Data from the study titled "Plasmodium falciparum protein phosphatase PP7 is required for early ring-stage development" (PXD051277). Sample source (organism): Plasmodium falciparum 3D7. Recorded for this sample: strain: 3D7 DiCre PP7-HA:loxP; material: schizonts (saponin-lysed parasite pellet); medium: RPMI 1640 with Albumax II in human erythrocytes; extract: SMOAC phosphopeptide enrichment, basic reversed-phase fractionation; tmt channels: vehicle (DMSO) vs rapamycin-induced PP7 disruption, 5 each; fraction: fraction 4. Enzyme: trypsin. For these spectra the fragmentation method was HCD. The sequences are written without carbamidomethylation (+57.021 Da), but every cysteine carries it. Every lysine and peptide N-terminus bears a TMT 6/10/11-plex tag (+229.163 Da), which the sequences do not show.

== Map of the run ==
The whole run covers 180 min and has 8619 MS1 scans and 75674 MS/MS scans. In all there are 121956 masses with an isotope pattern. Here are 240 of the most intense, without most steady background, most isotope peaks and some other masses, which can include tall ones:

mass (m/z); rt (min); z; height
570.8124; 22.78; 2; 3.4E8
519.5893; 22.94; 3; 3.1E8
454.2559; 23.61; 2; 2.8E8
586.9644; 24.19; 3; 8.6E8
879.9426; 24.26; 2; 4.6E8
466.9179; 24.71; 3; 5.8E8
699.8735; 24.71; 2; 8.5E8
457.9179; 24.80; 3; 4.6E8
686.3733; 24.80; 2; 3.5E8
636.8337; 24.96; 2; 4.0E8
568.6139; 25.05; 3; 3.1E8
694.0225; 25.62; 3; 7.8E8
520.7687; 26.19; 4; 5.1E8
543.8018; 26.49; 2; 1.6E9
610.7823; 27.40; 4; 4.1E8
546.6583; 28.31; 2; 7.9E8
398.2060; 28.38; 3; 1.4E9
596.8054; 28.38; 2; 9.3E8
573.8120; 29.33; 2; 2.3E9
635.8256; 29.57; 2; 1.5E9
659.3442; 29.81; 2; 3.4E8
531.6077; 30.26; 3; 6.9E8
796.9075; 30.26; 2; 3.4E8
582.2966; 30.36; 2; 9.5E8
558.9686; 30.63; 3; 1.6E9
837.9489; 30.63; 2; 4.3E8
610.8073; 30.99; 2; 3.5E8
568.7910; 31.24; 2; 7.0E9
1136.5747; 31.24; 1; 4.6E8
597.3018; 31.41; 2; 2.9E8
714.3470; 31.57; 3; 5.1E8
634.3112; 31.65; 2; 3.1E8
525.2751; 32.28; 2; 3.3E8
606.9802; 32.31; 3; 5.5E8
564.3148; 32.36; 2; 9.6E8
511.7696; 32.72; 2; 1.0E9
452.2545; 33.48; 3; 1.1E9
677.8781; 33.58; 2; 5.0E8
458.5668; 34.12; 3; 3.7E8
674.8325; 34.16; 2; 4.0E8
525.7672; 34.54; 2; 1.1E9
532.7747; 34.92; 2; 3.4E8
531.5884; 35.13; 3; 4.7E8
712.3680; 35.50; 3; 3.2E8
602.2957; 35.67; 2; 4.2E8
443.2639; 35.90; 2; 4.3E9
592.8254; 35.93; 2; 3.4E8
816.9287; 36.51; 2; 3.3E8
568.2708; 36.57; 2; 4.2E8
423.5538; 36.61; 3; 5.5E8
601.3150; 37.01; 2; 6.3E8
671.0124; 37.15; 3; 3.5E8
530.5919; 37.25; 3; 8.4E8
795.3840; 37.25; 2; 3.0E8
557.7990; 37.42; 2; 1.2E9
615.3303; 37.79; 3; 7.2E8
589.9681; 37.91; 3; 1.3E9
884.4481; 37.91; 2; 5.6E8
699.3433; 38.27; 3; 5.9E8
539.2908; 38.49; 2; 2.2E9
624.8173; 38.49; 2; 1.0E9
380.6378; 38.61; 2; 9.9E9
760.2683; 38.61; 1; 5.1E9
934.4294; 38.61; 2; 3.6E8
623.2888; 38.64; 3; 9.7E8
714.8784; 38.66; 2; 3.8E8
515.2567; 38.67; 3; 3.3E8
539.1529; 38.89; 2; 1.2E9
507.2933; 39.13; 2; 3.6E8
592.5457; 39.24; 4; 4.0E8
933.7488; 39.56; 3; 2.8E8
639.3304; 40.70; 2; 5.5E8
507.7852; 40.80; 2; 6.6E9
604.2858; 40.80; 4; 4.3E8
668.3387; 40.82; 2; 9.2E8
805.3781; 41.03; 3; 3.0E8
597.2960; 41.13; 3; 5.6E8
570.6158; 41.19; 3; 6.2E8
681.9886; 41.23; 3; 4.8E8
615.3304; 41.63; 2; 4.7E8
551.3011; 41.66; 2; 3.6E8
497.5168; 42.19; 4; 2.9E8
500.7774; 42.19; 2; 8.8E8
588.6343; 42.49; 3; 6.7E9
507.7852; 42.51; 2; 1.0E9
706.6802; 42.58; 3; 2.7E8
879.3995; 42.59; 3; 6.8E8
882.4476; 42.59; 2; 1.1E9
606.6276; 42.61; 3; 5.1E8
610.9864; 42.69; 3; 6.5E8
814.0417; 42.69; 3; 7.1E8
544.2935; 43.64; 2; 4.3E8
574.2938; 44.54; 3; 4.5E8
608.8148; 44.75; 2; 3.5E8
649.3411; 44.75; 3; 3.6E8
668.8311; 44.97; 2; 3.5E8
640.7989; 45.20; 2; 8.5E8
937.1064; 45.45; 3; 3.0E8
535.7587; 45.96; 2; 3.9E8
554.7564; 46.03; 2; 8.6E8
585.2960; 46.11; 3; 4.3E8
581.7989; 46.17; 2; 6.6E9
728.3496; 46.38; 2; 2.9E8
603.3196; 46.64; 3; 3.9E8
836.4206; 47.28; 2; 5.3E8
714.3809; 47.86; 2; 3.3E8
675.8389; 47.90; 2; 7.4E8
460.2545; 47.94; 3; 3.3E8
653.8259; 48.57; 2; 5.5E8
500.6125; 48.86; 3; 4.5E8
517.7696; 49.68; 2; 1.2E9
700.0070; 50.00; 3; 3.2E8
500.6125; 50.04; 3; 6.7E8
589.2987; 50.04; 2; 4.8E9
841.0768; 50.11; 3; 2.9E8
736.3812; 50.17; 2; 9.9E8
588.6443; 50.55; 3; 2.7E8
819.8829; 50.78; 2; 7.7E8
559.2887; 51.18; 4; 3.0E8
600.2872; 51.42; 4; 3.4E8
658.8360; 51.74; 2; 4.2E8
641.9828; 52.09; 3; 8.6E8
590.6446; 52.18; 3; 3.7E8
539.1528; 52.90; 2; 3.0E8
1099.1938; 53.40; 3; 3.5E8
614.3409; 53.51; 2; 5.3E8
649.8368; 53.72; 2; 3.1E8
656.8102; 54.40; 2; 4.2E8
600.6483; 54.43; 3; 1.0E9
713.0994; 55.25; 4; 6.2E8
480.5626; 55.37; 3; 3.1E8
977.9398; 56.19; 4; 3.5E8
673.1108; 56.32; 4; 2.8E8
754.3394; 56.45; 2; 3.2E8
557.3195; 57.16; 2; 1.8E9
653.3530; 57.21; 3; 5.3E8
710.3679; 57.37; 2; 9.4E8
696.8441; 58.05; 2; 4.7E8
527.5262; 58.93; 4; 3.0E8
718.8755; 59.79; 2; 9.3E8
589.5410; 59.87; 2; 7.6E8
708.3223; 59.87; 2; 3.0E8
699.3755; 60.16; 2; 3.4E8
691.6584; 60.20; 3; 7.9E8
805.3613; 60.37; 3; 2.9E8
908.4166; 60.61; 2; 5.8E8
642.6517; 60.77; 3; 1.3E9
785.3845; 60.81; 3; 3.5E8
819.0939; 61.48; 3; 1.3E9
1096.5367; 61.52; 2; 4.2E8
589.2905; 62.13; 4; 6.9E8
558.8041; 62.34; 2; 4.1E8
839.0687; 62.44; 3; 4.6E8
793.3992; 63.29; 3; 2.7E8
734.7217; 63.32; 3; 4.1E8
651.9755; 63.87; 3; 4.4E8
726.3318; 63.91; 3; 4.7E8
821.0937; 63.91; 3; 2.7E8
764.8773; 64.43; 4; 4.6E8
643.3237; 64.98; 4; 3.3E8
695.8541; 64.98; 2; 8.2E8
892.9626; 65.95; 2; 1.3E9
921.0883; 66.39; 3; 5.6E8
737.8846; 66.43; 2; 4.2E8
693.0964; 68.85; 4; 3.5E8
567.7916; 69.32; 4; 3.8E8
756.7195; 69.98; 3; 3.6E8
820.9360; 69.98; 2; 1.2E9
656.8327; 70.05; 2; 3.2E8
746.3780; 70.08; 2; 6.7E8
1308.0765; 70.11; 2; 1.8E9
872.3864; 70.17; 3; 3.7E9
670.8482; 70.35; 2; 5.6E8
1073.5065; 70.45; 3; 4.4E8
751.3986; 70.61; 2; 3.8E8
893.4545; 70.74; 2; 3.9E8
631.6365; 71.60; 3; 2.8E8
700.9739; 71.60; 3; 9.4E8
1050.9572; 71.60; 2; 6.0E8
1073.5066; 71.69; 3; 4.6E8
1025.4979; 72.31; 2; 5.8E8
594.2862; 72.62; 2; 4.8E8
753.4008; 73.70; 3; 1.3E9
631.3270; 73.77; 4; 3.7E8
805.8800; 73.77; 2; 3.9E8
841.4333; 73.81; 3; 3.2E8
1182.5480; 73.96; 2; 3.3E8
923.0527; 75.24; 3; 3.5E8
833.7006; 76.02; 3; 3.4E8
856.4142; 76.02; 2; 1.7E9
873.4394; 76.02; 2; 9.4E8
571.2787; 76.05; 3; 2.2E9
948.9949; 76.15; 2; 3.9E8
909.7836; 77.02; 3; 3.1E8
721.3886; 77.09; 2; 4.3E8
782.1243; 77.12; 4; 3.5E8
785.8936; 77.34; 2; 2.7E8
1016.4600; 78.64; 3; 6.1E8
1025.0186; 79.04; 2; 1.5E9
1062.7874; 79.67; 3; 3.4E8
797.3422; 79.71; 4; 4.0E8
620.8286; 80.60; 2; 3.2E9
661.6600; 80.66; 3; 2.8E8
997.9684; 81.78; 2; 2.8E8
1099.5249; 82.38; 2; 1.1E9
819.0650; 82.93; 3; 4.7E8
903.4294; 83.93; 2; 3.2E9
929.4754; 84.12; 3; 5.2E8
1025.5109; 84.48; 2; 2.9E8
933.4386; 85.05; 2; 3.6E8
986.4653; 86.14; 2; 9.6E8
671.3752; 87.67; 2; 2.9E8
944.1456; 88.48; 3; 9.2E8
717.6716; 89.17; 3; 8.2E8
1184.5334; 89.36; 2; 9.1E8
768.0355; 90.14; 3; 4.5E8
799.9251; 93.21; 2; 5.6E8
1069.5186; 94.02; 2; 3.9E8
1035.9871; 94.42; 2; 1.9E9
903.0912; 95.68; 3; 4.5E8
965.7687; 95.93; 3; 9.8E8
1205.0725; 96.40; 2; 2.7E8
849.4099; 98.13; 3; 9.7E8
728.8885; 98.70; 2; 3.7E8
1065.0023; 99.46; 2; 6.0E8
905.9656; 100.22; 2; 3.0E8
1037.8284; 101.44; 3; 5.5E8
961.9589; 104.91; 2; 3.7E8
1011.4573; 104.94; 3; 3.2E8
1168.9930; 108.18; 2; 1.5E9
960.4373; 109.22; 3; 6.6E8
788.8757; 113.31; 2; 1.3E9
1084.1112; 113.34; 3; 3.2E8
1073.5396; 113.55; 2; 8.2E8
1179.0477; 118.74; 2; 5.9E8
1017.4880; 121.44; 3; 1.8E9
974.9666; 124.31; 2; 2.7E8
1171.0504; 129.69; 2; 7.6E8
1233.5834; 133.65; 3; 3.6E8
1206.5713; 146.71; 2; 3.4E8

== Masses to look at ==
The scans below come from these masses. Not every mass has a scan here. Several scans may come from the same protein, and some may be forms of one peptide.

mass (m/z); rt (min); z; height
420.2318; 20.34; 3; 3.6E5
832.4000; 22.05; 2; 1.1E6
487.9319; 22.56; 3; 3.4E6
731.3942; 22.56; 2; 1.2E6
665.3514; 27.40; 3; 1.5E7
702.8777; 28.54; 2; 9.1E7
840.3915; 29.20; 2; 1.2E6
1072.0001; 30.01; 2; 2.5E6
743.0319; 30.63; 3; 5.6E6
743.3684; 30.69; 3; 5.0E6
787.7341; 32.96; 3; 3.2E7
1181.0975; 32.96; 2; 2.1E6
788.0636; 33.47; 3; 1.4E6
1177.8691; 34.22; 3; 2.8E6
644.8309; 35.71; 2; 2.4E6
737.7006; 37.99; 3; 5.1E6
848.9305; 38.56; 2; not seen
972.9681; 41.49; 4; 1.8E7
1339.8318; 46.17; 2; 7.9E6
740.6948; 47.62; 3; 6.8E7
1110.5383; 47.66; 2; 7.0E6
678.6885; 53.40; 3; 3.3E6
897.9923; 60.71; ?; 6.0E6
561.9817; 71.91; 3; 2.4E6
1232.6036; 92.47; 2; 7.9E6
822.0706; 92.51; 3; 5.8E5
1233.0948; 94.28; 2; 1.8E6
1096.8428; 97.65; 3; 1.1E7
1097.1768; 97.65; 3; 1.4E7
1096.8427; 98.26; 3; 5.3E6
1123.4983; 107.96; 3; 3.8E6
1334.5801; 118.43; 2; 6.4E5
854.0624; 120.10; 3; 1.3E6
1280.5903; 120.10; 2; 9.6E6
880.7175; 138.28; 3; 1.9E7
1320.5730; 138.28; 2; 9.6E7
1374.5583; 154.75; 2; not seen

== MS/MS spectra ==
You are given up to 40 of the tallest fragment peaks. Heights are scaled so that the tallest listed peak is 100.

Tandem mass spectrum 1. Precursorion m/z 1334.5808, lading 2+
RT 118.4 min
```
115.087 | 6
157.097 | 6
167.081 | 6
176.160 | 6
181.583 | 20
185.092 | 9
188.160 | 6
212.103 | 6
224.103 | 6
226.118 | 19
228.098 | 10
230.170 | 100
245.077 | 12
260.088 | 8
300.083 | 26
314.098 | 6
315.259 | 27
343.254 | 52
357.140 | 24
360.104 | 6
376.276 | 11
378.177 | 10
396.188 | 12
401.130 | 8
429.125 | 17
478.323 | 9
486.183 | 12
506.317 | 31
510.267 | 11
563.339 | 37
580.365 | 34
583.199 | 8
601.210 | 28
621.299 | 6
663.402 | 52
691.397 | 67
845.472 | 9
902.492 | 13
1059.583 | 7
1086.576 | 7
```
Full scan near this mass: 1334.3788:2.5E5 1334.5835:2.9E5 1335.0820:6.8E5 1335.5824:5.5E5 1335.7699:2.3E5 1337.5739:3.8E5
Fragment matches:
343.254,b1+
506.317,b2+
563.339,b3+
691.397,b4+
845.472,b6+
902.492,b7+
1086.576,b9+
315.259,a1+
478.323,a2+
663.402,a4+
212.103,internal PGG
260.088,internal SGD
357.140,internal PSGD
360.104,internal DED
396.188,internal PGGPS
486.183,internal PSGDE
601.210,internal PSGDED
230.170,intact tag
Potential peptides:
#1 LYGQPGGPSPQPSGDEDVDS(ph)DEL: weak, 50%
#2 LYGQPGGPSPQPS(ph)GDEDVDSDEL: very weak, 30%
#3 LYGQPGGPS(ph)PQPSGDEDVDSDEL: very weak, 5%

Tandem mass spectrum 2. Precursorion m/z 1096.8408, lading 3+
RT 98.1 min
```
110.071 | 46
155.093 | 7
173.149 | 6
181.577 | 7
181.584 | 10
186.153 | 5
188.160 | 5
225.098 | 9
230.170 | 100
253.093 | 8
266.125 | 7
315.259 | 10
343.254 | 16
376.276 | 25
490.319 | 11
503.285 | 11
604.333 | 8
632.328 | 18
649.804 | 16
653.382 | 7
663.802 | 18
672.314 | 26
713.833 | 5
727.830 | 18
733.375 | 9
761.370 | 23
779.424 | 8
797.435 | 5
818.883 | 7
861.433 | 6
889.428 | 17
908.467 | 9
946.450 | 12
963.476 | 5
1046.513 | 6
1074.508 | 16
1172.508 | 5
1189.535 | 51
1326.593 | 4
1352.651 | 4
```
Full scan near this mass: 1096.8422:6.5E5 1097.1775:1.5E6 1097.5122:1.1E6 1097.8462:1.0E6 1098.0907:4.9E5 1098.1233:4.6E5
Fragment matches:
376.276,y1+
490.319,y2+
653.382,y3+
343.254,b1+
503.285,b2+
632.328,b3+
761.370,b4+
889.428,b5+
946.450,b6+
1074.508,b7+
1189.535,b8+
1326.593,b9+
663.802,b9++
727.830,b10++
779.424,y5-H3PO4+
908.467,y6-H3PO4+
1352.651,y10-H3PO4+
1172.508,b8-NH3+
818.883,b12-H2O++
315.259,a1+
604.333,a3+
733.375,a4+
861.433,a5+
1046.513,a7+
225.098,internal DH-CO
253.093,internal DH
266.125,internal HQ
110.071,immonium H
230.170,intact tag
Potential peptides:
#1 LCEEQGQDHQISIASLEDEGS(ph)YNK: weak, 60%
#2 LCEEQGQDHQIS(ph)IASLEDEGSYNK: very weak, 25%
#3 LCEEQGQDHQISIAS(ph)LEDEGSYNK: very weak, 15%

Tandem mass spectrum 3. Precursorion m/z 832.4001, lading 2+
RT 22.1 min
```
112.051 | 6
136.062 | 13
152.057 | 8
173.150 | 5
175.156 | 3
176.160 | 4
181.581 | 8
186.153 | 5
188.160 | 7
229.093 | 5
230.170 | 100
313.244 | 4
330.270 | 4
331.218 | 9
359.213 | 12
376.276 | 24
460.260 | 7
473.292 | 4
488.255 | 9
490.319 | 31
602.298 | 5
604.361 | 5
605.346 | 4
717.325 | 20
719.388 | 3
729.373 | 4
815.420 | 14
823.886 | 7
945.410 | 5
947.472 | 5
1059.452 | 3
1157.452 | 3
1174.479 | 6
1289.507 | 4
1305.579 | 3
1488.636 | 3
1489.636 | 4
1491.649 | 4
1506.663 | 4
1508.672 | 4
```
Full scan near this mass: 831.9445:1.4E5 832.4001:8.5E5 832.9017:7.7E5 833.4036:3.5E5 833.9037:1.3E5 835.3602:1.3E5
Fragment matches:
376.276,y1+
490.319,y2+
605.346,y3+
719.388,y4+
947.472,y6+
1305.579,y9+
359.213,b1+
488.255,b2+
602.298,b3+
717.325,b4+
945.410,b6+
1059.452,b7+
1174.479,b8+
473.292,y2-NH3+
815.420,y5-H2O+
1157.452,b8-NH3+
331.218,a1+
460.260,a2+
823.886,precursor-NH3++
229.093,internal NN
230.170,intact tag
Potential peptides:
#1 EENDNNNDNK: very strong, 99%

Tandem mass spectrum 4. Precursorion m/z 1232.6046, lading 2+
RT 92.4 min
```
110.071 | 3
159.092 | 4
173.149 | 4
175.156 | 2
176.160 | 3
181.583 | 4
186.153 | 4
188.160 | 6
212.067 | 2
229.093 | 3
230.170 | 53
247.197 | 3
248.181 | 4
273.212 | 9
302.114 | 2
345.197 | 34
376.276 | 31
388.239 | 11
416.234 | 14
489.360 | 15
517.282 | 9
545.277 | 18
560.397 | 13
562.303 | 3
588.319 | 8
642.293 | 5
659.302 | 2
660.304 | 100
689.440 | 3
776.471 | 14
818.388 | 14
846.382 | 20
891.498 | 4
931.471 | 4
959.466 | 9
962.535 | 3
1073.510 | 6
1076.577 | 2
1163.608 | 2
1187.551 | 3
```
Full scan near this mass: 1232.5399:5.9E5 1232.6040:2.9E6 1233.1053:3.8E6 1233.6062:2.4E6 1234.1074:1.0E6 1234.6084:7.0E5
Fragment matches:
376.276,y1+
489.360,y2+
560.397,y3+
689.440,y4+
776.471,y5+
891.498,y6+
962.535,y7+
1076.577,y8+
1163.608,y9+
345.197,b1+
416.234,b2+
545.277,b3+
660.304,b4+
846.382,b5+
959.466,b6+
1073.510,b7+
1187.551,b8+
642.293,b4-H2O+
388.239,a2+
517.282,a3+
818.388,a5+
931.471,a6+
229.093,internal NN
302.114,internal DW
159.092,immonium W
230.170,intact tag
Potential peptides:
#1 DAEDWLNNNSNADSEALK: very strong, 99%

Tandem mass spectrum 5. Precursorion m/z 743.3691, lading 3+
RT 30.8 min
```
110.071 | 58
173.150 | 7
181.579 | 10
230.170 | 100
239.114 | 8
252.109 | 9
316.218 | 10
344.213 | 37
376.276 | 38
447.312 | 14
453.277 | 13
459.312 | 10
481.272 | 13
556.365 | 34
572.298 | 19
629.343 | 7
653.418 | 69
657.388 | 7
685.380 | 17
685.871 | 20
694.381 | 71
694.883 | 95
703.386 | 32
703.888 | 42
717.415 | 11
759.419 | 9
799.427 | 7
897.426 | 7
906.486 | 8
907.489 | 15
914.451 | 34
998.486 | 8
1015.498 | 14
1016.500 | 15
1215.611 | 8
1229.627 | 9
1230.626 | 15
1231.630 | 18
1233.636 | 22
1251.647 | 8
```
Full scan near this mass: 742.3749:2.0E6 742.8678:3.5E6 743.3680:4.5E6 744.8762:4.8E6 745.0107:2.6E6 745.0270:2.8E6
Fragment matches:
376.276,y1+
717.415,y4+
344.213,b1+
572.298,b3+
685.380,b4+
799.427,b5+
914.451,b6+
1015.498,b7+
459.312,y2-CH4SO+
556.365,y3-CH4SO+
653.418,y4-CH4SO+
897.426,b6-NH3+
316.218,a1+
657.388,a4+
110.071,immonium H
230.170,intact tag
1016.500,b7+ M+1
Potential peptides:
#1 NNNLNDTHNEDPPM(ox)K with an M+1 precursor: very strong, 98%

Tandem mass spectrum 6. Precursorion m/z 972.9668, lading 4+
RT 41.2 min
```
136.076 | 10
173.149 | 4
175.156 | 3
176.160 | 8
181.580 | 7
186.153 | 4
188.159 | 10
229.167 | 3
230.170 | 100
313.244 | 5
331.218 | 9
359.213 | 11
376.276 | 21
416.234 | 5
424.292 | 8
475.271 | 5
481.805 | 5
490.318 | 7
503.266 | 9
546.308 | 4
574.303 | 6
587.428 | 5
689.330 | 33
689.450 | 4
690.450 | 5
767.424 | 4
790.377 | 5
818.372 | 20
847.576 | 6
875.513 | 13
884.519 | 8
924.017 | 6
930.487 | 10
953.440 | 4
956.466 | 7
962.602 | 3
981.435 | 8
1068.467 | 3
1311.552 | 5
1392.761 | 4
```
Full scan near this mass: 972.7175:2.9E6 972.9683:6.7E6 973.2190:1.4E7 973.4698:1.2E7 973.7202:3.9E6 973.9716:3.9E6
Fragment matches:
376.276,y1+
847.576,y3+
424.292,y3++
962.602,y4+
481.805,y4++
359.213,b1+
416.234,b2+
503.266,b3+
574.303,b4+
689.330,b5+
818.372,b6+
981.435,b7+
1068.467,b8+
1311.552,b10+
331.218,a1+
475.271,a3+
546.308,a4+
790.377,a6+
953.440,a7+
136.076,immonium Y
230.170,intact tag
Potential peptides:
#1 EGSADEYSQDNNNNKTDDQNNDDNKK: strong, 90%

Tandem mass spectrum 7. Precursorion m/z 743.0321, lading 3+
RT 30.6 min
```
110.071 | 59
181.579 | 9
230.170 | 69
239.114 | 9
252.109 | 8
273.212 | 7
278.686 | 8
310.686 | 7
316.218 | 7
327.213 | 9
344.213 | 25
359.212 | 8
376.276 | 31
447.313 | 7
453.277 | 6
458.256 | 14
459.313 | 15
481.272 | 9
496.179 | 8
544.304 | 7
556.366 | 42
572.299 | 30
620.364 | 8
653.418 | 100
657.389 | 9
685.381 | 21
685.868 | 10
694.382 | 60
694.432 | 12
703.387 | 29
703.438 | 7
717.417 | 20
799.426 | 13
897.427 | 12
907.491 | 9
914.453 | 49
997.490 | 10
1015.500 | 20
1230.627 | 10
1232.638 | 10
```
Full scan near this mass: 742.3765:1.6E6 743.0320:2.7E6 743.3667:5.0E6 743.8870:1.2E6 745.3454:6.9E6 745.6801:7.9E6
Fragment matches:
376.276,y1+
620.364,y3+
310.686,y3++
717.417,y4+
359.212,y4++
344.213,b1+
458.256,b2+
572.299,b3+
685.381,b4+
799.426,b5+
914.453,b6+
1015.500,b7+
459.313,y2-CH4SO+
556.366,y3-CH4SO+
278.686,y3-CH4SO++
653.418,y4-CH4SO+
327.213,y4-CH4SO++
897.427,b6-NH3+
997.490,b7-H2O+
316.218,a1+
544.304,a3+
657.389,a4+
239.114,internal TH
252.109,internal HN
496.179,internal HNED
110.071,immonium H
230.170,intact tag
Potential peptides:
#1 NNNLNDTHNEDPPM(ox)K: very strong, 99%

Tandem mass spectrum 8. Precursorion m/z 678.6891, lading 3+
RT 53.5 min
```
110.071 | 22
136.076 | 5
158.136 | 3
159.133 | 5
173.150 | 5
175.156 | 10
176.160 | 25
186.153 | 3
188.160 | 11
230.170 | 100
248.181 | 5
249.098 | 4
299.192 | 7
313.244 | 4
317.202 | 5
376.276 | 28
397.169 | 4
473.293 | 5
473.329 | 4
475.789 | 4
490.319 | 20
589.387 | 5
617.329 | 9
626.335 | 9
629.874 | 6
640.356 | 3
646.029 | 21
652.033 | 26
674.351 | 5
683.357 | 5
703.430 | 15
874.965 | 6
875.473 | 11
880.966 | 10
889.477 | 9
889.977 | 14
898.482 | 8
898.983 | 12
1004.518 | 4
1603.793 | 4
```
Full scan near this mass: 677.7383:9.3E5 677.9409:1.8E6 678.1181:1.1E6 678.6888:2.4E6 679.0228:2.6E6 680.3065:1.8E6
Fragment matches:
376.276,y1+
490.319,y2+
589.387,y3+
703.430,y4+
875.473,y6+
1004.518,y7+
397.169,b1+
473.293,y2-NH3+
617.329,b7-H3PO4++
674.351,b8-H3PO4++
646.029,precursor-H3PO4+++
230.170,intact tag
Potential peptides:
#1 S(ph)FKEEGDNVNK: very strong, 99%

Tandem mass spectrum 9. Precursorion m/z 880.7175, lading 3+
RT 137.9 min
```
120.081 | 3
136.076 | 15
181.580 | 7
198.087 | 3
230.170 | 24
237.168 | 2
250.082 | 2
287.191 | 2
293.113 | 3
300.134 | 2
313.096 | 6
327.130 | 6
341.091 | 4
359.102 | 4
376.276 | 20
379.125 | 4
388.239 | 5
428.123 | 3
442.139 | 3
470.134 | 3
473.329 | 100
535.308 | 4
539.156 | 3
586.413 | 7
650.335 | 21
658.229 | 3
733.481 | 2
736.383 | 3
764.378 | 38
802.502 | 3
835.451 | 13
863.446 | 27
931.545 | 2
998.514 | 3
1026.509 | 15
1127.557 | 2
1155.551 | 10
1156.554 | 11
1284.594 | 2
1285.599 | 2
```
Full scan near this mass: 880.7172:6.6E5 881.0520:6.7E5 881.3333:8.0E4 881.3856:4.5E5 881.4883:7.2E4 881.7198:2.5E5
Fragment matches:
376.276,y1+
473.329,y2+
237.168,y2++
586.413,y3+
733.481,y4+
287.191,b1+
388.239,b2+
535.308,b3+
650.335,b4+
764.378,b5+
863.446,b6+
1026.509,b7+
1155.551,b8+
1284.594,b9+
802.502,y5-H3PO4+
931.545,y6-H3PO4+
736.383,a5+
835.451,a6+
998.514,a7+
1127.557,a8+
293.113,internal YE
120.081,immonium F
136.076,immonium Y
230.170,intact tag
1156.554,b8+ M+1
1285.599,b9+ M+1
Potential peptides:
#1 GTFDNVYEES(ph)CES(ph)FLPK: very strong, 99%

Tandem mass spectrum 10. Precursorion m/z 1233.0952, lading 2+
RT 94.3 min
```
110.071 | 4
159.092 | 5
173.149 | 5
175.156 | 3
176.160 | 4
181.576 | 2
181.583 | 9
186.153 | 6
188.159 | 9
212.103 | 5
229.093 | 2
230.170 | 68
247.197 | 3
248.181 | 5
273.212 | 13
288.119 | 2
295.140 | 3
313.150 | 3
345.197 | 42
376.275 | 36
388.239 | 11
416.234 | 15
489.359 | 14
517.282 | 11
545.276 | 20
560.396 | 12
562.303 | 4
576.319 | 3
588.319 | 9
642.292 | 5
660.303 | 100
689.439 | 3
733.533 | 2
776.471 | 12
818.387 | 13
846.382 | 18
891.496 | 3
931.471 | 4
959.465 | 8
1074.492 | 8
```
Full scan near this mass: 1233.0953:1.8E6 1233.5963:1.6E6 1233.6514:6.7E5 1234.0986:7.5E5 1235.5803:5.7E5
Compared with scan 4, this peptide measures about 0.98 Da heavier. Recurring here: scan 4's b5+, b6+, y1+, y2+, y3+, y4+, y5+ and y6+. Moved by the same mass: that scan's b7+ to 1074.492.
Fragment matches:
376.275,y1+
489.359,y2+
560.396,y3+
689.439,y4+
776.471,y5+
891.496,y6+
345.197,b1+
416.234,b2+
545.276,b3+
660.303,b4+
846.382,b5+
959.465,b6+
1074.492,b7+
642.292,b4-H2O+
388.239,a2+
517.282,a3+
818.387,a5+
931.471,a6+
229.093,internal NN
288.119,internal SEA
159.092,immonium W
230.170,intact tag
Potential peptides:
#1 DAEDWLN(deam)NNSNADSEALK: strong, 95%

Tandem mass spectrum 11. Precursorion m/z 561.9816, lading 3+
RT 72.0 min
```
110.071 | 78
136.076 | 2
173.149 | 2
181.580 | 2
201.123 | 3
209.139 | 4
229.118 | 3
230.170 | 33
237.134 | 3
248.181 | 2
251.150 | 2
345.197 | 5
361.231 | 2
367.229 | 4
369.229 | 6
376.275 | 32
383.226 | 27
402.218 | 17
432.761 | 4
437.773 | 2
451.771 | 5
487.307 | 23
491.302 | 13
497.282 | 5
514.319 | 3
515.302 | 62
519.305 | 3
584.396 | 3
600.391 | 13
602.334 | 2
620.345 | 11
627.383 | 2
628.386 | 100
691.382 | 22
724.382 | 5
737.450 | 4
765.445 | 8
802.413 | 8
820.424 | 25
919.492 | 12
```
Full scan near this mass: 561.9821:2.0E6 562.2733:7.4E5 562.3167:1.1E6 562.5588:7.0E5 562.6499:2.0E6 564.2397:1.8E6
Fragment matches:
376.275,y1+
491.302,y2+
620.345,y3+
691.382,y4+
820.424,y5+
919.492,y6+
345.197,b1+
402.218,b2+
515.302,b3+
628.386,b4+
765.445,b5+
383.226,b5++
432.761,b6++
497.282,b7++
602.334,y3-H2O+
802.413,y5-H2O+
487.307,a3+
600.391,a4+
737.450,a5+
201.123,internal VE-CO
209.139,internal HV-CO
229.118,internal VE
237.134,internal HV
251.150,internal LH
110.071,immonium H
230.170,intact tag
Potential peptides:
#1 N(deam)GILHVEAEDK: very strong, 99%

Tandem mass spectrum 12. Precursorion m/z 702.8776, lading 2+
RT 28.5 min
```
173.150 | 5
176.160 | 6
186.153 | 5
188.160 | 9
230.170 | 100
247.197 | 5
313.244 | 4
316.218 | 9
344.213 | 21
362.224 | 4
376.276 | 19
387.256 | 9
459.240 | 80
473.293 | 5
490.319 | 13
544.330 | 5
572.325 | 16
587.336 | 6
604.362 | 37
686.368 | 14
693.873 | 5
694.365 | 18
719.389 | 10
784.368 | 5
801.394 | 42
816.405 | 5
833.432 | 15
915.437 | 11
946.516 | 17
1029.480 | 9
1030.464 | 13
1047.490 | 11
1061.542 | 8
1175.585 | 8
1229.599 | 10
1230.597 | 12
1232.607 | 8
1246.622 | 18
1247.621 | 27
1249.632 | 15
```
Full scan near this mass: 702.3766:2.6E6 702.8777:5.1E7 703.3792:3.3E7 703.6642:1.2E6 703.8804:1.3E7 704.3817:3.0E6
Fragment matches:
376.276,y1+
490.319,y2+
604.362,y3+
719.389,y4+
833.432,y5+
946.516,y6+
1061.542,y7+
344.213,b1+
459.240,b2+
572.325,b3+
686.368,b4+
801.394,b5+
915.437,b6+
1029.480,b7+
473.293,y2-NH3+
587.336,y3-NH3+
816.405,y5-NH3+
784.368,b5-NH3+
316.218,a1+
544.330,a3+
693.873,precursor-H2O++
694.365,precursor-NH3++
230.170,intact tag
Potential peptides:
#1 NDLNDNNK: very strong, 99%

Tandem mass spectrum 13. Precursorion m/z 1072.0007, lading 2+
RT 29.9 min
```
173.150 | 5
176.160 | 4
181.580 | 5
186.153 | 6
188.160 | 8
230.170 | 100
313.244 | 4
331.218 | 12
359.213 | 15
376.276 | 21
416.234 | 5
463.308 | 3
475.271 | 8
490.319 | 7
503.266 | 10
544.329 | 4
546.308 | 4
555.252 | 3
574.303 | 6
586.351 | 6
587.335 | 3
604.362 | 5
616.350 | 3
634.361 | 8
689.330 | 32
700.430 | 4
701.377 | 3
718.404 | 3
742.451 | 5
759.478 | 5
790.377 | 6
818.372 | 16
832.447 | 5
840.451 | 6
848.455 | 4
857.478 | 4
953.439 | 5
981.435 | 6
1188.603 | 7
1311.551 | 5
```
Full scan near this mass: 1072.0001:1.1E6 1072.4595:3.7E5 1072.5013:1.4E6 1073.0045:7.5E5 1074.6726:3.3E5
Compared with scan 6, this peptide measures about 1745.85 Da lighter. Recurring here: that scan's b2+, b3+, b4+, b5+, b6+, b7+, b10+ and y1+.
Fragment matches:
376.276,y1+
490.319,y2+
604.362,y3+
718.404,y4+
832.447,y5+
359.213,b1+
416.234,b2+
503.266,b3+
574.303,b4+
689.330,b5+
818.372,b6+
981.435,b7+
1311.551,b10+
586.351,y3-H2O+
587.335,y3-NH3+
701.377,y4-NH3+
331.218,a1+
475.271,a3+
546.308,a4+
790.377,a6+
953.439,a7+
230.170,intact tag
Potential peptides:
#1 EGSADEYSQDNNNNK: very strong, 99%

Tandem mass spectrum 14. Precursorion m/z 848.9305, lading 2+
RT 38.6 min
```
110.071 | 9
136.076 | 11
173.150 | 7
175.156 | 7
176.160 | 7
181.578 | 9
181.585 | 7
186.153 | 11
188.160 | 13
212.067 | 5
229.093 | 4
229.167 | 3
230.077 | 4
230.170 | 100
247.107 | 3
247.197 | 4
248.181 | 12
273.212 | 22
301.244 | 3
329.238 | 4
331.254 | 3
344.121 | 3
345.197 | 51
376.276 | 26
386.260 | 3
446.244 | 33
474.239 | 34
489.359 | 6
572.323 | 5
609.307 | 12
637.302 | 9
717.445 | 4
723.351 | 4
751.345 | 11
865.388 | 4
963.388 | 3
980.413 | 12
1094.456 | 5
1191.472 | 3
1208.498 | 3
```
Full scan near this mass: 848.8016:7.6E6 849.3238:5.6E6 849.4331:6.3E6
Fragment matches:
376.276,y1+
489.359,y2+
717.445,y4+
345.197,b1+
474.239,b2+
637.302,b3+
751.345,b4+
865.388,b5+
980.413,b6+
1094.456,b7+
1208.498,b8+
963.388,b6-NH3+
1191.472,b8-NH3+
446.244,a2+
609.307,a3+
723.351,a4+
229.093,internal NN
230.077,internal ND
344.121,internal NND
136.076,immonium Y
230.170,intact tag
Potential peptides:
#1 DEYNNDNNIK: very strong, 99%

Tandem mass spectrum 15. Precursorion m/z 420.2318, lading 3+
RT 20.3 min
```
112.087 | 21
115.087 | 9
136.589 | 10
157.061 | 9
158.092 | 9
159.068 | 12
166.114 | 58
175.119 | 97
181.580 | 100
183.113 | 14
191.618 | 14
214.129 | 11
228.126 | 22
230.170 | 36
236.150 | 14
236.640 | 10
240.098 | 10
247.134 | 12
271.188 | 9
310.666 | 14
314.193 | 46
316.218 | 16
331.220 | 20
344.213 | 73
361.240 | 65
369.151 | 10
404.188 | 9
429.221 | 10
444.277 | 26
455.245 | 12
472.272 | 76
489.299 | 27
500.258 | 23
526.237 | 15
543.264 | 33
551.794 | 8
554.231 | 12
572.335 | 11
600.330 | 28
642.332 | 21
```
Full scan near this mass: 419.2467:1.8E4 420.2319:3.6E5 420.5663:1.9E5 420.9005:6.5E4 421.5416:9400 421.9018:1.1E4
Fragment matches:
175.119,y1+
331.220,y2+
166.114,y2++
344.213,b1+
472.272,b2+
600.330,b3+
158.092,y1-NH3+
314.193,y2-NH3+
429.221,y3-NH3+
543.264,y4-NH3+
642.332,y5-NH3+
455.245,b2-NH3+
316.218,a1+
444.277,a2+
572.335,a3+
112.087,immonium R-NH3
230.170,intact tag
Potential peptides:
#1 NQQVNDRR: moderate, 70%

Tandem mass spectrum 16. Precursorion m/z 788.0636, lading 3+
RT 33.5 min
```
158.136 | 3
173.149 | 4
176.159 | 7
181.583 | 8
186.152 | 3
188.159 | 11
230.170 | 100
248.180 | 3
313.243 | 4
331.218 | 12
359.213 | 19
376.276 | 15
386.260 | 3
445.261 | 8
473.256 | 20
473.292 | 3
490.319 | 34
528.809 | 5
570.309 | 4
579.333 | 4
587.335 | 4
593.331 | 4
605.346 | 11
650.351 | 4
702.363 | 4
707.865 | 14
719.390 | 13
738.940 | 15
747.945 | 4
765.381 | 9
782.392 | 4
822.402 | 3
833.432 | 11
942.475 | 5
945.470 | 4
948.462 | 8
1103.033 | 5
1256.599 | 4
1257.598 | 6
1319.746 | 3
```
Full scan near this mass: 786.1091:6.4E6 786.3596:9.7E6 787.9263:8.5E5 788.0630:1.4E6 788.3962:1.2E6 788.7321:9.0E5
Against scan 3, this peptide measures about 698.38 Da heavier. Recurring here: that scan's b1+, y1+, y2+, y3+ and y4+.
Fragment matches:
376.276,y1+
490.319,y2+
605.346,y3+
719.390,y4+
833.432,y5+
948.462,y6+
945.470,y12++
359.213,b1+
473.256,b2+
570.309,b3+
528.809,b5++
593.331,b6++
650.351,b7++
707.865,b8++
765.381,b9++
822.402,b10++
473.292,y2-NH3+
587.335,y3-H2O+
702.363,y4-NH3+
331.218,a1+
445.261,a2+
782.392,precursor-NH3+++
942.475,internal PKEEND
230.170,intact tag
Potential peptides:
#1 ENPKEENDN(deam)NNDNK: strong, 95%

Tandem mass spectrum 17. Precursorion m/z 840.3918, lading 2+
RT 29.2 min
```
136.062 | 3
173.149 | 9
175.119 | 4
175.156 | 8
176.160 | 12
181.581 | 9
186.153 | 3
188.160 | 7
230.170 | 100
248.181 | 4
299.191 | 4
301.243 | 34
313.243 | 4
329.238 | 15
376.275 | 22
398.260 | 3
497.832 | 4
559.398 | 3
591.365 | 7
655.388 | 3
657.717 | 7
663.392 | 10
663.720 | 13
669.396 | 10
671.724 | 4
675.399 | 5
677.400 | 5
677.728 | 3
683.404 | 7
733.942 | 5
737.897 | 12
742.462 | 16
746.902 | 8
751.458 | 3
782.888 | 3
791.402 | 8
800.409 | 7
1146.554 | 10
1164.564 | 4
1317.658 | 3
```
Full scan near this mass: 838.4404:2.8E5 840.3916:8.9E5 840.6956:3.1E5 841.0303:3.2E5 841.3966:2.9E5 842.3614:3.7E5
Fragment matches:
376.275,y1+
791.402,precursor-H3PO4++
230.170,intact tag
Potential peptides:
#1 S(ph)NSNSNNNYK: very weak, 35%
#2 SNSNS(ph)NNNYK: very weak, 5%

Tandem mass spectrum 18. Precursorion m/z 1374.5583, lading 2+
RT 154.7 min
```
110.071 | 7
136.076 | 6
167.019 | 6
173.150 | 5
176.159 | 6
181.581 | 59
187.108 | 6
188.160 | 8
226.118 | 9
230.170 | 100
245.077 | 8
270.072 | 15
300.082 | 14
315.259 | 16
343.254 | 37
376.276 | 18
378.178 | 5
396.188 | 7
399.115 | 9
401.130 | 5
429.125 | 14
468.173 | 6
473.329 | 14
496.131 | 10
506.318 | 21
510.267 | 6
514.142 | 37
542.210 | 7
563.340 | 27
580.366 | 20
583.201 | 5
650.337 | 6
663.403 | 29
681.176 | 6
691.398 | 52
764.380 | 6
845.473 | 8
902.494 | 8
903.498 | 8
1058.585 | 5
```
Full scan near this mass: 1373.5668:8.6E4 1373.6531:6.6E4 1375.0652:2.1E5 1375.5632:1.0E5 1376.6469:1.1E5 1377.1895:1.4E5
Fragment matches:
343.254,b1+
506.318,b2+
563.340,b3+
691.398,b4+
845.473,b6+
902.494,b7+
315.259,a1+
663.403,a4+
136.076,immonium Y
230.170,intact tag
903.498,b7+ M+1
Potential peptides:
#1 LYGQPGGPS(ph)PQPSGDEDVDS(ph)DEL: moderate, 70%
#2 LYGQPGGPS(ph)PQPS(ph)GDEDVDSDEL: very weak, 20%

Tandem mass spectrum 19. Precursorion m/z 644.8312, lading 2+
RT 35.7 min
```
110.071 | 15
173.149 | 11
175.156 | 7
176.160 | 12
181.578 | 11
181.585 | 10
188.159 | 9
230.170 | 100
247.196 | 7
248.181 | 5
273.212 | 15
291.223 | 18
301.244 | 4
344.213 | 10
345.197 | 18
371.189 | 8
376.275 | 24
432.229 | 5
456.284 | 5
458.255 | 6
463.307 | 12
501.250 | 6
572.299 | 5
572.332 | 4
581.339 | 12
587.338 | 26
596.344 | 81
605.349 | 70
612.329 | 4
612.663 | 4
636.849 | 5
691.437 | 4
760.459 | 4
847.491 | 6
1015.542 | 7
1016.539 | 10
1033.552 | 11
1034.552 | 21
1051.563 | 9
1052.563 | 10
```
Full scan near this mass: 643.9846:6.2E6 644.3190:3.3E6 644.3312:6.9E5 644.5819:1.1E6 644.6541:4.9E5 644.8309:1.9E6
Fragment matches:
376.275,y1+
463.307,y2+
345.197,b1+
432.229,b2+
501.250,b3-H3PO4+
230.170,intact tag
Potential peptides:
#1 DSS(ph)NISK: moderate, 80%

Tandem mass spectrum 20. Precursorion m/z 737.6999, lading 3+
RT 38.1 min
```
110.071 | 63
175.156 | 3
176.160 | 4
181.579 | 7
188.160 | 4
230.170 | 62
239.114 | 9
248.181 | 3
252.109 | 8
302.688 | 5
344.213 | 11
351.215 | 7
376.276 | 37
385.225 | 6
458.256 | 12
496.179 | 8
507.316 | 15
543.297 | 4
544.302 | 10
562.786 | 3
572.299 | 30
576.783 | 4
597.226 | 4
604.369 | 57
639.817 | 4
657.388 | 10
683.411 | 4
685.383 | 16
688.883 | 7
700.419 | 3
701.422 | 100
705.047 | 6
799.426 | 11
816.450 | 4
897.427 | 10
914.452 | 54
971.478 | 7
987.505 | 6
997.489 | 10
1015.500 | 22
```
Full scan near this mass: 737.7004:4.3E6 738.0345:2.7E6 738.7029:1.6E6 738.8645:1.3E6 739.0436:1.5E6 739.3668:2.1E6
Compared with scan 7, the neutral mass is about 16.00 Da lighter. Shared peaks include that scan's b1+, b2+, b3+, b4+, b5+, b6+, b7+ and y1+. Moved by the same mass, divided by the ion's charge: scan 7's y3+ to 604.369, y3++ to 302.688, y4+ to 701.422, y4++ to 351.215.
Fragment matches:
376.276,y1+
507.316,y2+
604.369,y3+
302.688,y3++
701.422,y4+
351.215,y4++
816.450,y5+
344.213,b1+
458.256,b2+
572.299,b3+
685.383,b4+
799.426,b5+
914.452,b6+
1015.500,b7+
576.783,b8++
683.411,y4-H2O+
897.427,b6-NH3+
997.489,b7-H2O+
544.302,a3+
657.388,a4+
987.505,a7+
239.114,internal TH
252.109,internal HN
496.179,internal HNED
110.071,immonium H
230.170,intact tag
Potential peptides:
#1 NNNLNDTHNEDPPMK: very strong, 99%

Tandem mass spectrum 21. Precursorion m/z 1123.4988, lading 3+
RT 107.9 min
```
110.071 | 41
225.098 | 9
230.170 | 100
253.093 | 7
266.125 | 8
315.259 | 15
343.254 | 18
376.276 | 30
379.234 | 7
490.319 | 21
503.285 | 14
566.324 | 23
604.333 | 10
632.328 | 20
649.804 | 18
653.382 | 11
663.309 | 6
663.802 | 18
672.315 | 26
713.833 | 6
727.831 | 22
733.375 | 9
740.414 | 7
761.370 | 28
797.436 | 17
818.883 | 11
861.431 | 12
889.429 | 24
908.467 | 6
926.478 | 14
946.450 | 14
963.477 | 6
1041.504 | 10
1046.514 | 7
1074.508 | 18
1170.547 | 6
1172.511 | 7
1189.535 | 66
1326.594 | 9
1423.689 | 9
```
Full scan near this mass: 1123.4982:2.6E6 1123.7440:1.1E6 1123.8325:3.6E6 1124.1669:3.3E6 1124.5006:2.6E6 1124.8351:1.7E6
Fragment matches:
376.276,y1+
490.319,y2+
653.382,y3+
740.414,y4+
797.436,y5+
926.478,y6+
1041.504,y7+
1170.547,y8+
343.254,b1+
503.285,b2+
632.328,b3+
761.370,b4+
889.429,b5+
946.450,b6+
1074.508,b7+
1189.535,b8+
1326.594,b9+
663.802,b9++
727.831,b10++
908.467,y6-H2O+
1423.689,y11-H3PO4+
1172.511,b8-NH3+
818.883,b12-H3PO4++
315.259,a1+
604.333,a3+
733.375,a4+
861.431,a5+
1046.514,a7+
225.098,internal DH-CO
253.093,internal DH
266.125,internal HQ
110.071,immonium H
230.170,intact tag
Potential peptides:
#1 LCEEQGQDHQIS(ph)IAS(ph)LEDEGSYNK: very strong, 99%

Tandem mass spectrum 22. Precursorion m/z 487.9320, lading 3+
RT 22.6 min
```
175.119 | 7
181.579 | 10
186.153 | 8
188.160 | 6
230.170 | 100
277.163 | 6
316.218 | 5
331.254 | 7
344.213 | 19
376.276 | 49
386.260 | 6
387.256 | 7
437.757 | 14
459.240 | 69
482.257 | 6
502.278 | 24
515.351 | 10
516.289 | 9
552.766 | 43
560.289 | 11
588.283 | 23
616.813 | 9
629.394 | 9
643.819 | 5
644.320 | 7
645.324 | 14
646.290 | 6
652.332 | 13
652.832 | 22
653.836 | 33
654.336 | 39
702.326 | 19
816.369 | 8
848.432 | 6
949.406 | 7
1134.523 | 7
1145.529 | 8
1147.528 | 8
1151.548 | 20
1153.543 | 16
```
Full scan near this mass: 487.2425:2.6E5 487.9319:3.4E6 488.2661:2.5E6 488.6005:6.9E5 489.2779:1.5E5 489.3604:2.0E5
Fragment matches:
376.276,y1+
437.757,y5++
502.278,y6++
344.213,b1+
459.240,b2+
588.283,b3+
702.326,b4+
816.369,b5+
515.351,y2-NH3+
629.394,y3-NH3+
316.218,a1+
560.289,a3+
482.257,precursor-NH3+++
230.170,intact tag
Potential peptides:
#1 NDENNNRK: very strong, 99%

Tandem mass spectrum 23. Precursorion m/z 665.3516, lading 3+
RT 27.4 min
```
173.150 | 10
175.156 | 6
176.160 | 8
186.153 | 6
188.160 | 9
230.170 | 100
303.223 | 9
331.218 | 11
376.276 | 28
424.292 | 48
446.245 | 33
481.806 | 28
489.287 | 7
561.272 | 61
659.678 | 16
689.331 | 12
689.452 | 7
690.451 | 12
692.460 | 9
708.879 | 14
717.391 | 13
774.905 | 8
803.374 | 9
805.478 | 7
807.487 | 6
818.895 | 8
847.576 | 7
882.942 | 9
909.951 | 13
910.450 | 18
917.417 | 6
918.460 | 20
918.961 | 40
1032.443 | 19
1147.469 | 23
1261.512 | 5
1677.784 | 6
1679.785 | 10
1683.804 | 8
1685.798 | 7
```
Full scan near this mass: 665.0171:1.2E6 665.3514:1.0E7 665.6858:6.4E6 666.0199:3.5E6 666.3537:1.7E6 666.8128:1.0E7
Against scan 6, the neutral mass is about 1894.81 Da lighter. Shared peaks include scan 6's y1+, y3+, y3++ and y4++.
Fragment matches:
376.276,y1+
847.576,y3+
424.292,y3++
481.806,y4++
717.391,y8++
774.905,y9++
331.218,b1+
446.245,b2+
561.272,b3+
689.331,b4+
803.374,b5+
917.417,b6+
1032.443,b7+
1147.469,b8+
1261.512,b9+
708.879,y8-NH3++
303.223,a1+
659.678,precursor-NH3+++
230.170,intact tag
Potential peptides:
#1 TDDQNNDDNKK: very strong, 99%

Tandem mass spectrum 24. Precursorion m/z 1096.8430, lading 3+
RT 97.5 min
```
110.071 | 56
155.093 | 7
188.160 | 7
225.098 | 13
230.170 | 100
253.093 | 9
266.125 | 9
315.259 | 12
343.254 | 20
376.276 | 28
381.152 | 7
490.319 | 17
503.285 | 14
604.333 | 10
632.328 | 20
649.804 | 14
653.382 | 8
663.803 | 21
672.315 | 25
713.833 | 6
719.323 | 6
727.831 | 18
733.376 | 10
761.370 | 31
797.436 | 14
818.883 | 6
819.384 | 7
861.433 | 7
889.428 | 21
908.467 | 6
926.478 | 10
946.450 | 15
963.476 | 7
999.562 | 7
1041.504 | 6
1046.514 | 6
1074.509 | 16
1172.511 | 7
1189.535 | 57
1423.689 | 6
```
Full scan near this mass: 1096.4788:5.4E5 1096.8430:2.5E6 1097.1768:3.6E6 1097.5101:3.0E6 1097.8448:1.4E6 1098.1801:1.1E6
Compared with scan 21, this peptide measures about 79.97 Da lighter. The peaks in common include that scan's b9++, b10++, y1+, y2+, y3+, y5+, y6+ and y7+.
Fragment matches:
376.276,y1+
490.319,y2+
653.382,y3+
797.436,y5+
926.478,y6+
1041.504,y7+
343.254,b1+
503.285,b2+
632.328,b3+
761.370,b4+
889.428,b5+
946.450,b6+
1074.509,b7+
1189.535,b8+
663.803,b9++
727.831,b10++
908.467,y6-H2O+
1423.689,y11-H2O+
1172.511,b8-NH3+
719.323,b10-NH3++
818.883,b12-H3PO4++
315.259,a1+
604.333,a3+
733.376,a4+
861.433,a5+
1046.514,a7+
225.098,internal DH-CO
253.093,internal DH
266.125,internal HQ
381.152,internal QDH
110.071,immonium H
230.170,intact tag
819.384,b12-H3PO4++ M+1
Potential peptides:
#1 LCEEQGQDHQIS(ph)IASLEDEGSYNK: moderate, 75%
#2 LCEEQGQDHQISIAS(ph)LEDEGSYNK: very weak, 25%

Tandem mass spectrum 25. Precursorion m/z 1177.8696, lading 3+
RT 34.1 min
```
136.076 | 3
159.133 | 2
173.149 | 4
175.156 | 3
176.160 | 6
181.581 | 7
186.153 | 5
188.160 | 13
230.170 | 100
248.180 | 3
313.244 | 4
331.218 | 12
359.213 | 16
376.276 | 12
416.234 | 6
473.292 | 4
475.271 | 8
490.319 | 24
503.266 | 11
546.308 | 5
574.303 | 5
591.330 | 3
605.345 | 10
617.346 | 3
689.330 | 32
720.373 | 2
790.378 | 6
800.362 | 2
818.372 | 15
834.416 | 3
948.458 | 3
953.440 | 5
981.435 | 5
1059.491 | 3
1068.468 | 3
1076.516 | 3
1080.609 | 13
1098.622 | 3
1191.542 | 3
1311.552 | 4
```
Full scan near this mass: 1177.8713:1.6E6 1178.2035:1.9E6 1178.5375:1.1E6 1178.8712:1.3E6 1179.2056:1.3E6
Against scan 6, this peptide measures about 357.25 Da lighter. Shared peaks include scan 6's b3+, b4+, b5+, b6+, b7+, b8+, b10+ and y1+. Moved by the same mass: that scan's y3+ to 490.319 (y2+ here), y4+ to 605.345 (y3+ here).
Fragment matches:
376.276,y1+
490.319,y2+
605.345,y3+
720.373,y4+
834.416,y5+
948.458,y6+
1076.516,y7+
1191.542,y8+
359.213,b1+
416.234,b2+
503.266,b3+
574.303,b4+
689.330,b5+
818.372,b6+
981.435,b7+
1068.468,b8+
1311.552,b10+
473.292,y2-NH3+
1059.491,y7-NH3+
800.362,b6-H2O+
331.218,a1+
475.271,a3+
546.308,a4+
790.378,a6+
953.440,a7+
136.076,immonium Y
230.170,intact tag
Potential peptides:
#1 EGSADEYSQDNNNNKTDDQNNDDNK: very strong, 99%

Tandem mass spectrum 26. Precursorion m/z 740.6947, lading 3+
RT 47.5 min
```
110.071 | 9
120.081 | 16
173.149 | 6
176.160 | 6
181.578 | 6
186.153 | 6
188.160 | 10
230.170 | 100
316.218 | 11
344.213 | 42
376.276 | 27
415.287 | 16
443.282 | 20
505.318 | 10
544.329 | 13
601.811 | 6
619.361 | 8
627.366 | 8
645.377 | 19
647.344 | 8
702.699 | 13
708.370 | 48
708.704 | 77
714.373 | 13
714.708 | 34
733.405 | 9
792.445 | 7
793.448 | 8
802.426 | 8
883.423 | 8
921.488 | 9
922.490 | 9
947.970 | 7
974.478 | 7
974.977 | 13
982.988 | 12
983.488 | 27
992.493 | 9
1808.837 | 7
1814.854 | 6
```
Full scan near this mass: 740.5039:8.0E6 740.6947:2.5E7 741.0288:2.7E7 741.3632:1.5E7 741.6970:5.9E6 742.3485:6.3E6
Fragment matches:
376.276,y1+
505.318,y2+
619.361,y3+
733.405,y4+
344.213,b1+
443.282,b2+
544.329,b3+
645.377,b4+
792.445,b5+
921.488,b6+
802.426,y5-H3PO4+
627.366,b4-H2O+
316.218,a1+
415.287,a2+
120.081,immonium F
230.170,intact tag
922.490,b6+ M+1
Potential peptides:
#1 NVTTFERNES(ph)NNEK: very strong, 99%

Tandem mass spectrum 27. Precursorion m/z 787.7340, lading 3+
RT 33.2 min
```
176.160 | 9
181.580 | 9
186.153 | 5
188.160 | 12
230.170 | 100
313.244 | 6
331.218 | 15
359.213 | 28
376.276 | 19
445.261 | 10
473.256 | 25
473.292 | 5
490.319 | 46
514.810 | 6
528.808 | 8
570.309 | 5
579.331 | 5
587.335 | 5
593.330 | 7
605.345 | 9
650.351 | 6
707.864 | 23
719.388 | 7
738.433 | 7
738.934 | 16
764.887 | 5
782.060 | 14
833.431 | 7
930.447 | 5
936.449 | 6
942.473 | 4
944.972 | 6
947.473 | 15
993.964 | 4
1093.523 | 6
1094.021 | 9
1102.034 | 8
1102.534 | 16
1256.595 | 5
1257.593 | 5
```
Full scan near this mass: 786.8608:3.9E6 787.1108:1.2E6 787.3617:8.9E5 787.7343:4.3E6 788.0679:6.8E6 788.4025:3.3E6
Against scan 16, this peptide measures about 0.99 Da lighter. Recurring here: scan 16's b6++, b7++, b8++, y1+, y2+, y3+, y4+ and y5+. Moved by the same mass, divided by the ion's charge: that scan's b9++ to 764.887, y6+ to 947.473, y12++ to 944.972.
Fragment matches:
376.276,y1+
490.319,y2+
605.345,y3+
719.388,y4+
833.431,y5+
947.473,y6+
944.972,y12++
359.213,b1+
473.256,b2+
570.309,b3+
528.808,b5++
593.330,b6++
650.351,b7++
707.864,b8++
764.887,b9++
936.449,b12++
473.292,y2-NH3+
587.335,y3-H2O+
930.447,y6-NH3+
331.218,a1+
445.261,a2+
782.060,precursor-NH3+++
942.473,internal PKEEND
230.170,intact tag
Potential peptides:
#1 ENPKEENDNNNDNK: very strong, 99%

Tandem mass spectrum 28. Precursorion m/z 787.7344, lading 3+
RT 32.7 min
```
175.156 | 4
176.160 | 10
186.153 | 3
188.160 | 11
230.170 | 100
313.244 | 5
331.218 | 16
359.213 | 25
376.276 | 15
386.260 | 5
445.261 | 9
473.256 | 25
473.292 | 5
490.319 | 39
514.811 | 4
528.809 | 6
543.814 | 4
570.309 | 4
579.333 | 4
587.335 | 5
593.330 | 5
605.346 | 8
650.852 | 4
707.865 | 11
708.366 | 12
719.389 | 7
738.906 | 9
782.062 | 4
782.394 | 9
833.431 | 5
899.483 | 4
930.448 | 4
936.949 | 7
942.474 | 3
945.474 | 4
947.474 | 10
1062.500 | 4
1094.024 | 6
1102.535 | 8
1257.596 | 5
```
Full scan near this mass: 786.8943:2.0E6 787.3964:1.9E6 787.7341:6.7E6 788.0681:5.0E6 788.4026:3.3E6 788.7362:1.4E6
Same precursor as scan 27. Recurring here: that scan's b6++, b8++, y1+, y2+, y3+, y4+, y5+ and y6+.
Fragment matches:
376.276,y1+
490.319,y2+
605.346,y3+
719.389,y4+
833.431,y5+
947.474,y6+
1062.500,y7+
359.213,b1+
473.256,b2+
570.309,b3+
528.809,b5++
593.330,b6++
707.865,b8++
473.292,y2-NH3+
587.335,y3-H2O+
930.448,y6-NH3+
331.218,a1+
445.261,a2+
782.062,precursor-NH3+++
942.474,internal PKEEND
230.170,intact tag
708.366,b8++ M+1
782.394,precursor-NH3+++ M+1
Potential peptides:
#1 ENPKEENDNNNDNK: very strong, 99%

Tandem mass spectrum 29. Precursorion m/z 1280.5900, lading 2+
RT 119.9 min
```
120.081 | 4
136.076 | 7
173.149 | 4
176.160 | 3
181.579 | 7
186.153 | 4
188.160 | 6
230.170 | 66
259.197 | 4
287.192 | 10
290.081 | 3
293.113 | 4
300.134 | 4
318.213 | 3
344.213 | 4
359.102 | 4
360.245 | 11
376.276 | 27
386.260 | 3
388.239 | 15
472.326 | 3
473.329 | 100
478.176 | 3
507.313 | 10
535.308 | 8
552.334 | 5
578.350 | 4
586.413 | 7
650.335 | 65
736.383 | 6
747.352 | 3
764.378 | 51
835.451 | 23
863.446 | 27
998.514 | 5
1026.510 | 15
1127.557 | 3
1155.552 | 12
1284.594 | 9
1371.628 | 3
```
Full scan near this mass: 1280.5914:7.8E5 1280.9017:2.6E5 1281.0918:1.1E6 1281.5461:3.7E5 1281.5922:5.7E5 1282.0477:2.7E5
Relative to scan 9, this peptide measures about 79.97 Da lighter. Shared peaks include scan 9's b5+, b6+, b7+, b8+, b9+, y1+, y2+ and y3+.
Fragment matches:
376.276,y1+
473.329,y2+
586.413,y3+
287.192,b1+
388.239,b2+
535.308,b3+
650.335,b4+
764.378,b5+
863.446,b6+
1026.510,b7+
1155.552,b8+
1284.594,b9+
1371.628,b10+
747.352,b5-NH3+
259.197,a1+
360.245,a2+
507.313,a3+
736.383,a5+
835.451,a6+
998.514,a7+
1127.557,a8+
290.081,internal CE
293.113,internal YE
120.081,immonium F
136.076,immonium Y
230.170,intact tag
Potential peptides:
#1 GTFDNVYEESCES(ph)FLPK: strong, 95%
#2 GTFDNVYEES(ph)CESFLPK: very weak, 5%

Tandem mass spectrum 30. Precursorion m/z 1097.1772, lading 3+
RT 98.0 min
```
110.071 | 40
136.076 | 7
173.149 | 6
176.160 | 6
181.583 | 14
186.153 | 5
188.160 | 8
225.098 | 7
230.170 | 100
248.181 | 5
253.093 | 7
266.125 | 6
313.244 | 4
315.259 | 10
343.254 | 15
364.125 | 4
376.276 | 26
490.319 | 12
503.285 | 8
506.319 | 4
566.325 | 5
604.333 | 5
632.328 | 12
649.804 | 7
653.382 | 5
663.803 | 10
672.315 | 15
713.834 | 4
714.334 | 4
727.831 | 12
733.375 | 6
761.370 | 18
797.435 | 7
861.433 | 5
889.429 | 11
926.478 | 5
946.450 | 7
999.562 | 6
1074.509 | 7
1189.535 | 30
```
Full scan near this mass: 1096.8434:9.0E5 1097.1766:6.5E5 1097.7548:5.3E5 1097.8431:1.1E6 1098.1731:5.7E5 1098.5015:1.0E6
Fragment matches:
376.276,y1+
490.319,y2+
653.382,y3+
797.435,y5+
926.478,y6+
343.254,b1+
503.285,b2+
632.328,b3+
761.370,b4+
889.429,b5+
946.450,b6+
1074.509,b7+
1189.535,b8+
663.803,b9++
727.831,b10++
315.259,a1+
604.333,a3+
733.375,a4+
861.433,a5+
225.098,internal DH-CO
253.093,internal DH
266.125,internal HQ
110.071,immonium H
136.076,immonium Y
230.170,intact tag
Potential peptides:
#1 LCEEQGQDHQISIAS(ph)LEDEGSYNK with an M+1 precursor: weak, 55%
#2 LCEEQGQDHQIS(ph)IASLEDEGSYNK with an M+1 precursor: weak, 40%

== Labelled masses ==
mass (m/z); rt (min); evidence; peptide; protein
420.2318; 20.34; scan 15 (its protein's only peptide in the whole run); NQQVNDRR (uncertain); Plasmodium RESA N-terminal domain-containing protein (Q8IAK9), if the peptide is right (rests on one peptide)
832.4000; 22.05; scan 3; EENDNNNDNK; Rhoptry protein (Q8I5C6)
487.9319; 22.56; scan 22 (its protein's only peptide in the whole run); NDENNNRK; Uncharacterized protein (Q8IBP0) (rests on one peptide)
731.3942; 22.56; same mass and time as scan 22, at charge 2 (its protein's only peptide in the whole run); NDENNNRK; Uncharacterized protein (Q8IBP0) (rests on one peptide)
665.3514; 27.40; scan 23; TDDQNNDDNKK; Rhoptry protein (Q8I5C6)
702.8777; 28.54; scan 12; NDLNDNNK; Rhoptry protein (Q8I5C6)
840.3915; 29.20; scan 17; S(ph)NSNSNNNYK (only a guess); Rhoptry protein (Q8I5C6), if the peptide is right
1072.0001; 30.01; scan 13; EGSADEYSQDNNNNK; Rhoptry protein (Q8I5C6)
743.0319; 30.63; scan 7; NNNLNDTHNEDPPM(ox)K; Rhoptry protein (Q8I5C6)
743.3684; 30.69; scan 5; NNNLNDTHNEDPPM(ox)K with an M+1 precursor; Rhoptry protein (Q8I5C6)
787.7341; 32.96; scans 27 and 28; ENPKEENDNNNDNK; Rhoptry protein (Q8I5C6)
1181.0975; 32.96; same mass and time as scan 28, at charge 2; ENPKEENDNNNDNK; Rhoptry protein (Q8I5C6)
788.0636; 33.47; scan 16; ENPKEENDN(deam)NNDNK; Rhoptry protein (Q8I5C6)
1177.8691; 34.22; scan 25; EGSADEYSQDNNNNKTDDQNNDDNK; Rhoptry protein (Q8I5C6)
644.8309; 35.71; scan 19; DSS(ph)NISK (uncertain); Rhoptry protein (Q8I5C6), if the peptide is right
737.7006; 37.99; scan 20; NNNLNDTHNEDPPMK; Rhoptry protein (Q8I5C6)
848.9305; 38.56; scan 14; DEYNNDNNIK; Rhoptry protein (Q8I5C6)
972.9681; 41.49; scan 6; EGSADEYSQDNNNNKTDDQNNDDNKK; Rhoptry protein (Q8I5C6)
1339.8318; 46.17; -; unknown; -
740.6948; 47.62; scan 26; NVTTFERNES(ph)NNEK; SPRY domain, putative (Q8IB96)
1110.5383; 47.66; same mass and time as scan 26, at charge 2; NVTTFERNES(ph)NNEK; SPRY domain, putative (Q8IB96)
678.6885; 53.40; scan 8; S(ph)FKEEGDNVNK; Rhoptry protein (Q8I5C6)
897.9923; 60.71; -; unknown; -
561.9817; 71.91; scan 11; N(deam)GILHVEAEDK; BIP
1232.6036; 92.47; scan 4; DAEDWLNNNSNADSEALK; BIP
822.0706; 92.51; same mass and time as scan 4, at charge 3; DAEDWLNNNSNADSEALK; BIP
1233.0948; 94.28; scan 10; DAEDWLN(deam)NNSNADSEALK; BIP
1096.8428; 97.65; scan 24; LCEEQGQDHQIS(ph)IASLEDEGSYNK (site uncertain); SPRY domain, putative (Q8IB96)
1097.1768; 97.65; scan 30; LCEEQGQDHQISIAS(ph)LEDEGSYNK with an M+1 precursor (site uncertain); SPRY domain, putative (Q8IB96)
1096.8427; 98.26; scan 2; LCEEQGQDHQISIASLEDEGS(ph)YNK (site uncertain); SPRY domain, putative (Q8IB96)
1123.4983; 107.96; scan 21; LCEEQGQDHQIS(ph)IAS(ph)LEDEGSYNK; SPRY domain, putative (Q8IB96)
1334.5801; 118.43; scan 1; LYGQPGGPSPQPSGDEDVDS(ph)DEL (site uncertain); BIP
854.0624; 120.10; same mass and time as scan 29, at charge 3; GTFDNVYEESCES(ph)FLPK (site uncertain); Rhoptry protein (Q8I5C6)
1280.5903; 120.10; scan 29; GTFDNVYEESCES(ph)FLPK (site uncertain); Rhoptry protein (Q8I5C6)
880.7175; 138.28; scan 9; GTFDNVYEES(ph)CES(ph)FLPK; Rhoptry protein (Q8I5C6)
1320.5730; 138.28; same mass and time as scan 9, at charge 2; GTFDNVYEES(ph)CES(ph)FLPK; Rhoptry protein (Q8I5C6)
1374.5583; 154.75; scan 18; LYGQPGGPS(ph)PQPSGDEDVDS(ph)DEL (site uncertain); BIP

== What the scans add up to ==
- Scans 1, 4, 10, 11 and 18: 3 peptides of Endoplasmic reticulum chaperone BIP (BIP, P12794). These scans cover residues 129-139, 223-240 and 257-279 of its 279 residues.
- Scans 2, 21, 24, 26 and 30: 2 peptides of SPRY domain, putative (PF3D7_0826300, Q8IB96). These scans cover residues 106-143 of its 445 residues.
- Scans 3, 5, 6, 7, 8, 9, 12, 13, 14, 16, 20, 23, 25, 27, 28 and 29: 11 peptides of Rhoptry protein (PF3D7_1229300, Q8I5C6). These scans cover residues 48-61, 183-193, 266-275, 385-392, 429-454, 629-643 and 934-950 of its 990 residues. Scans 17 and 19 may belong here too.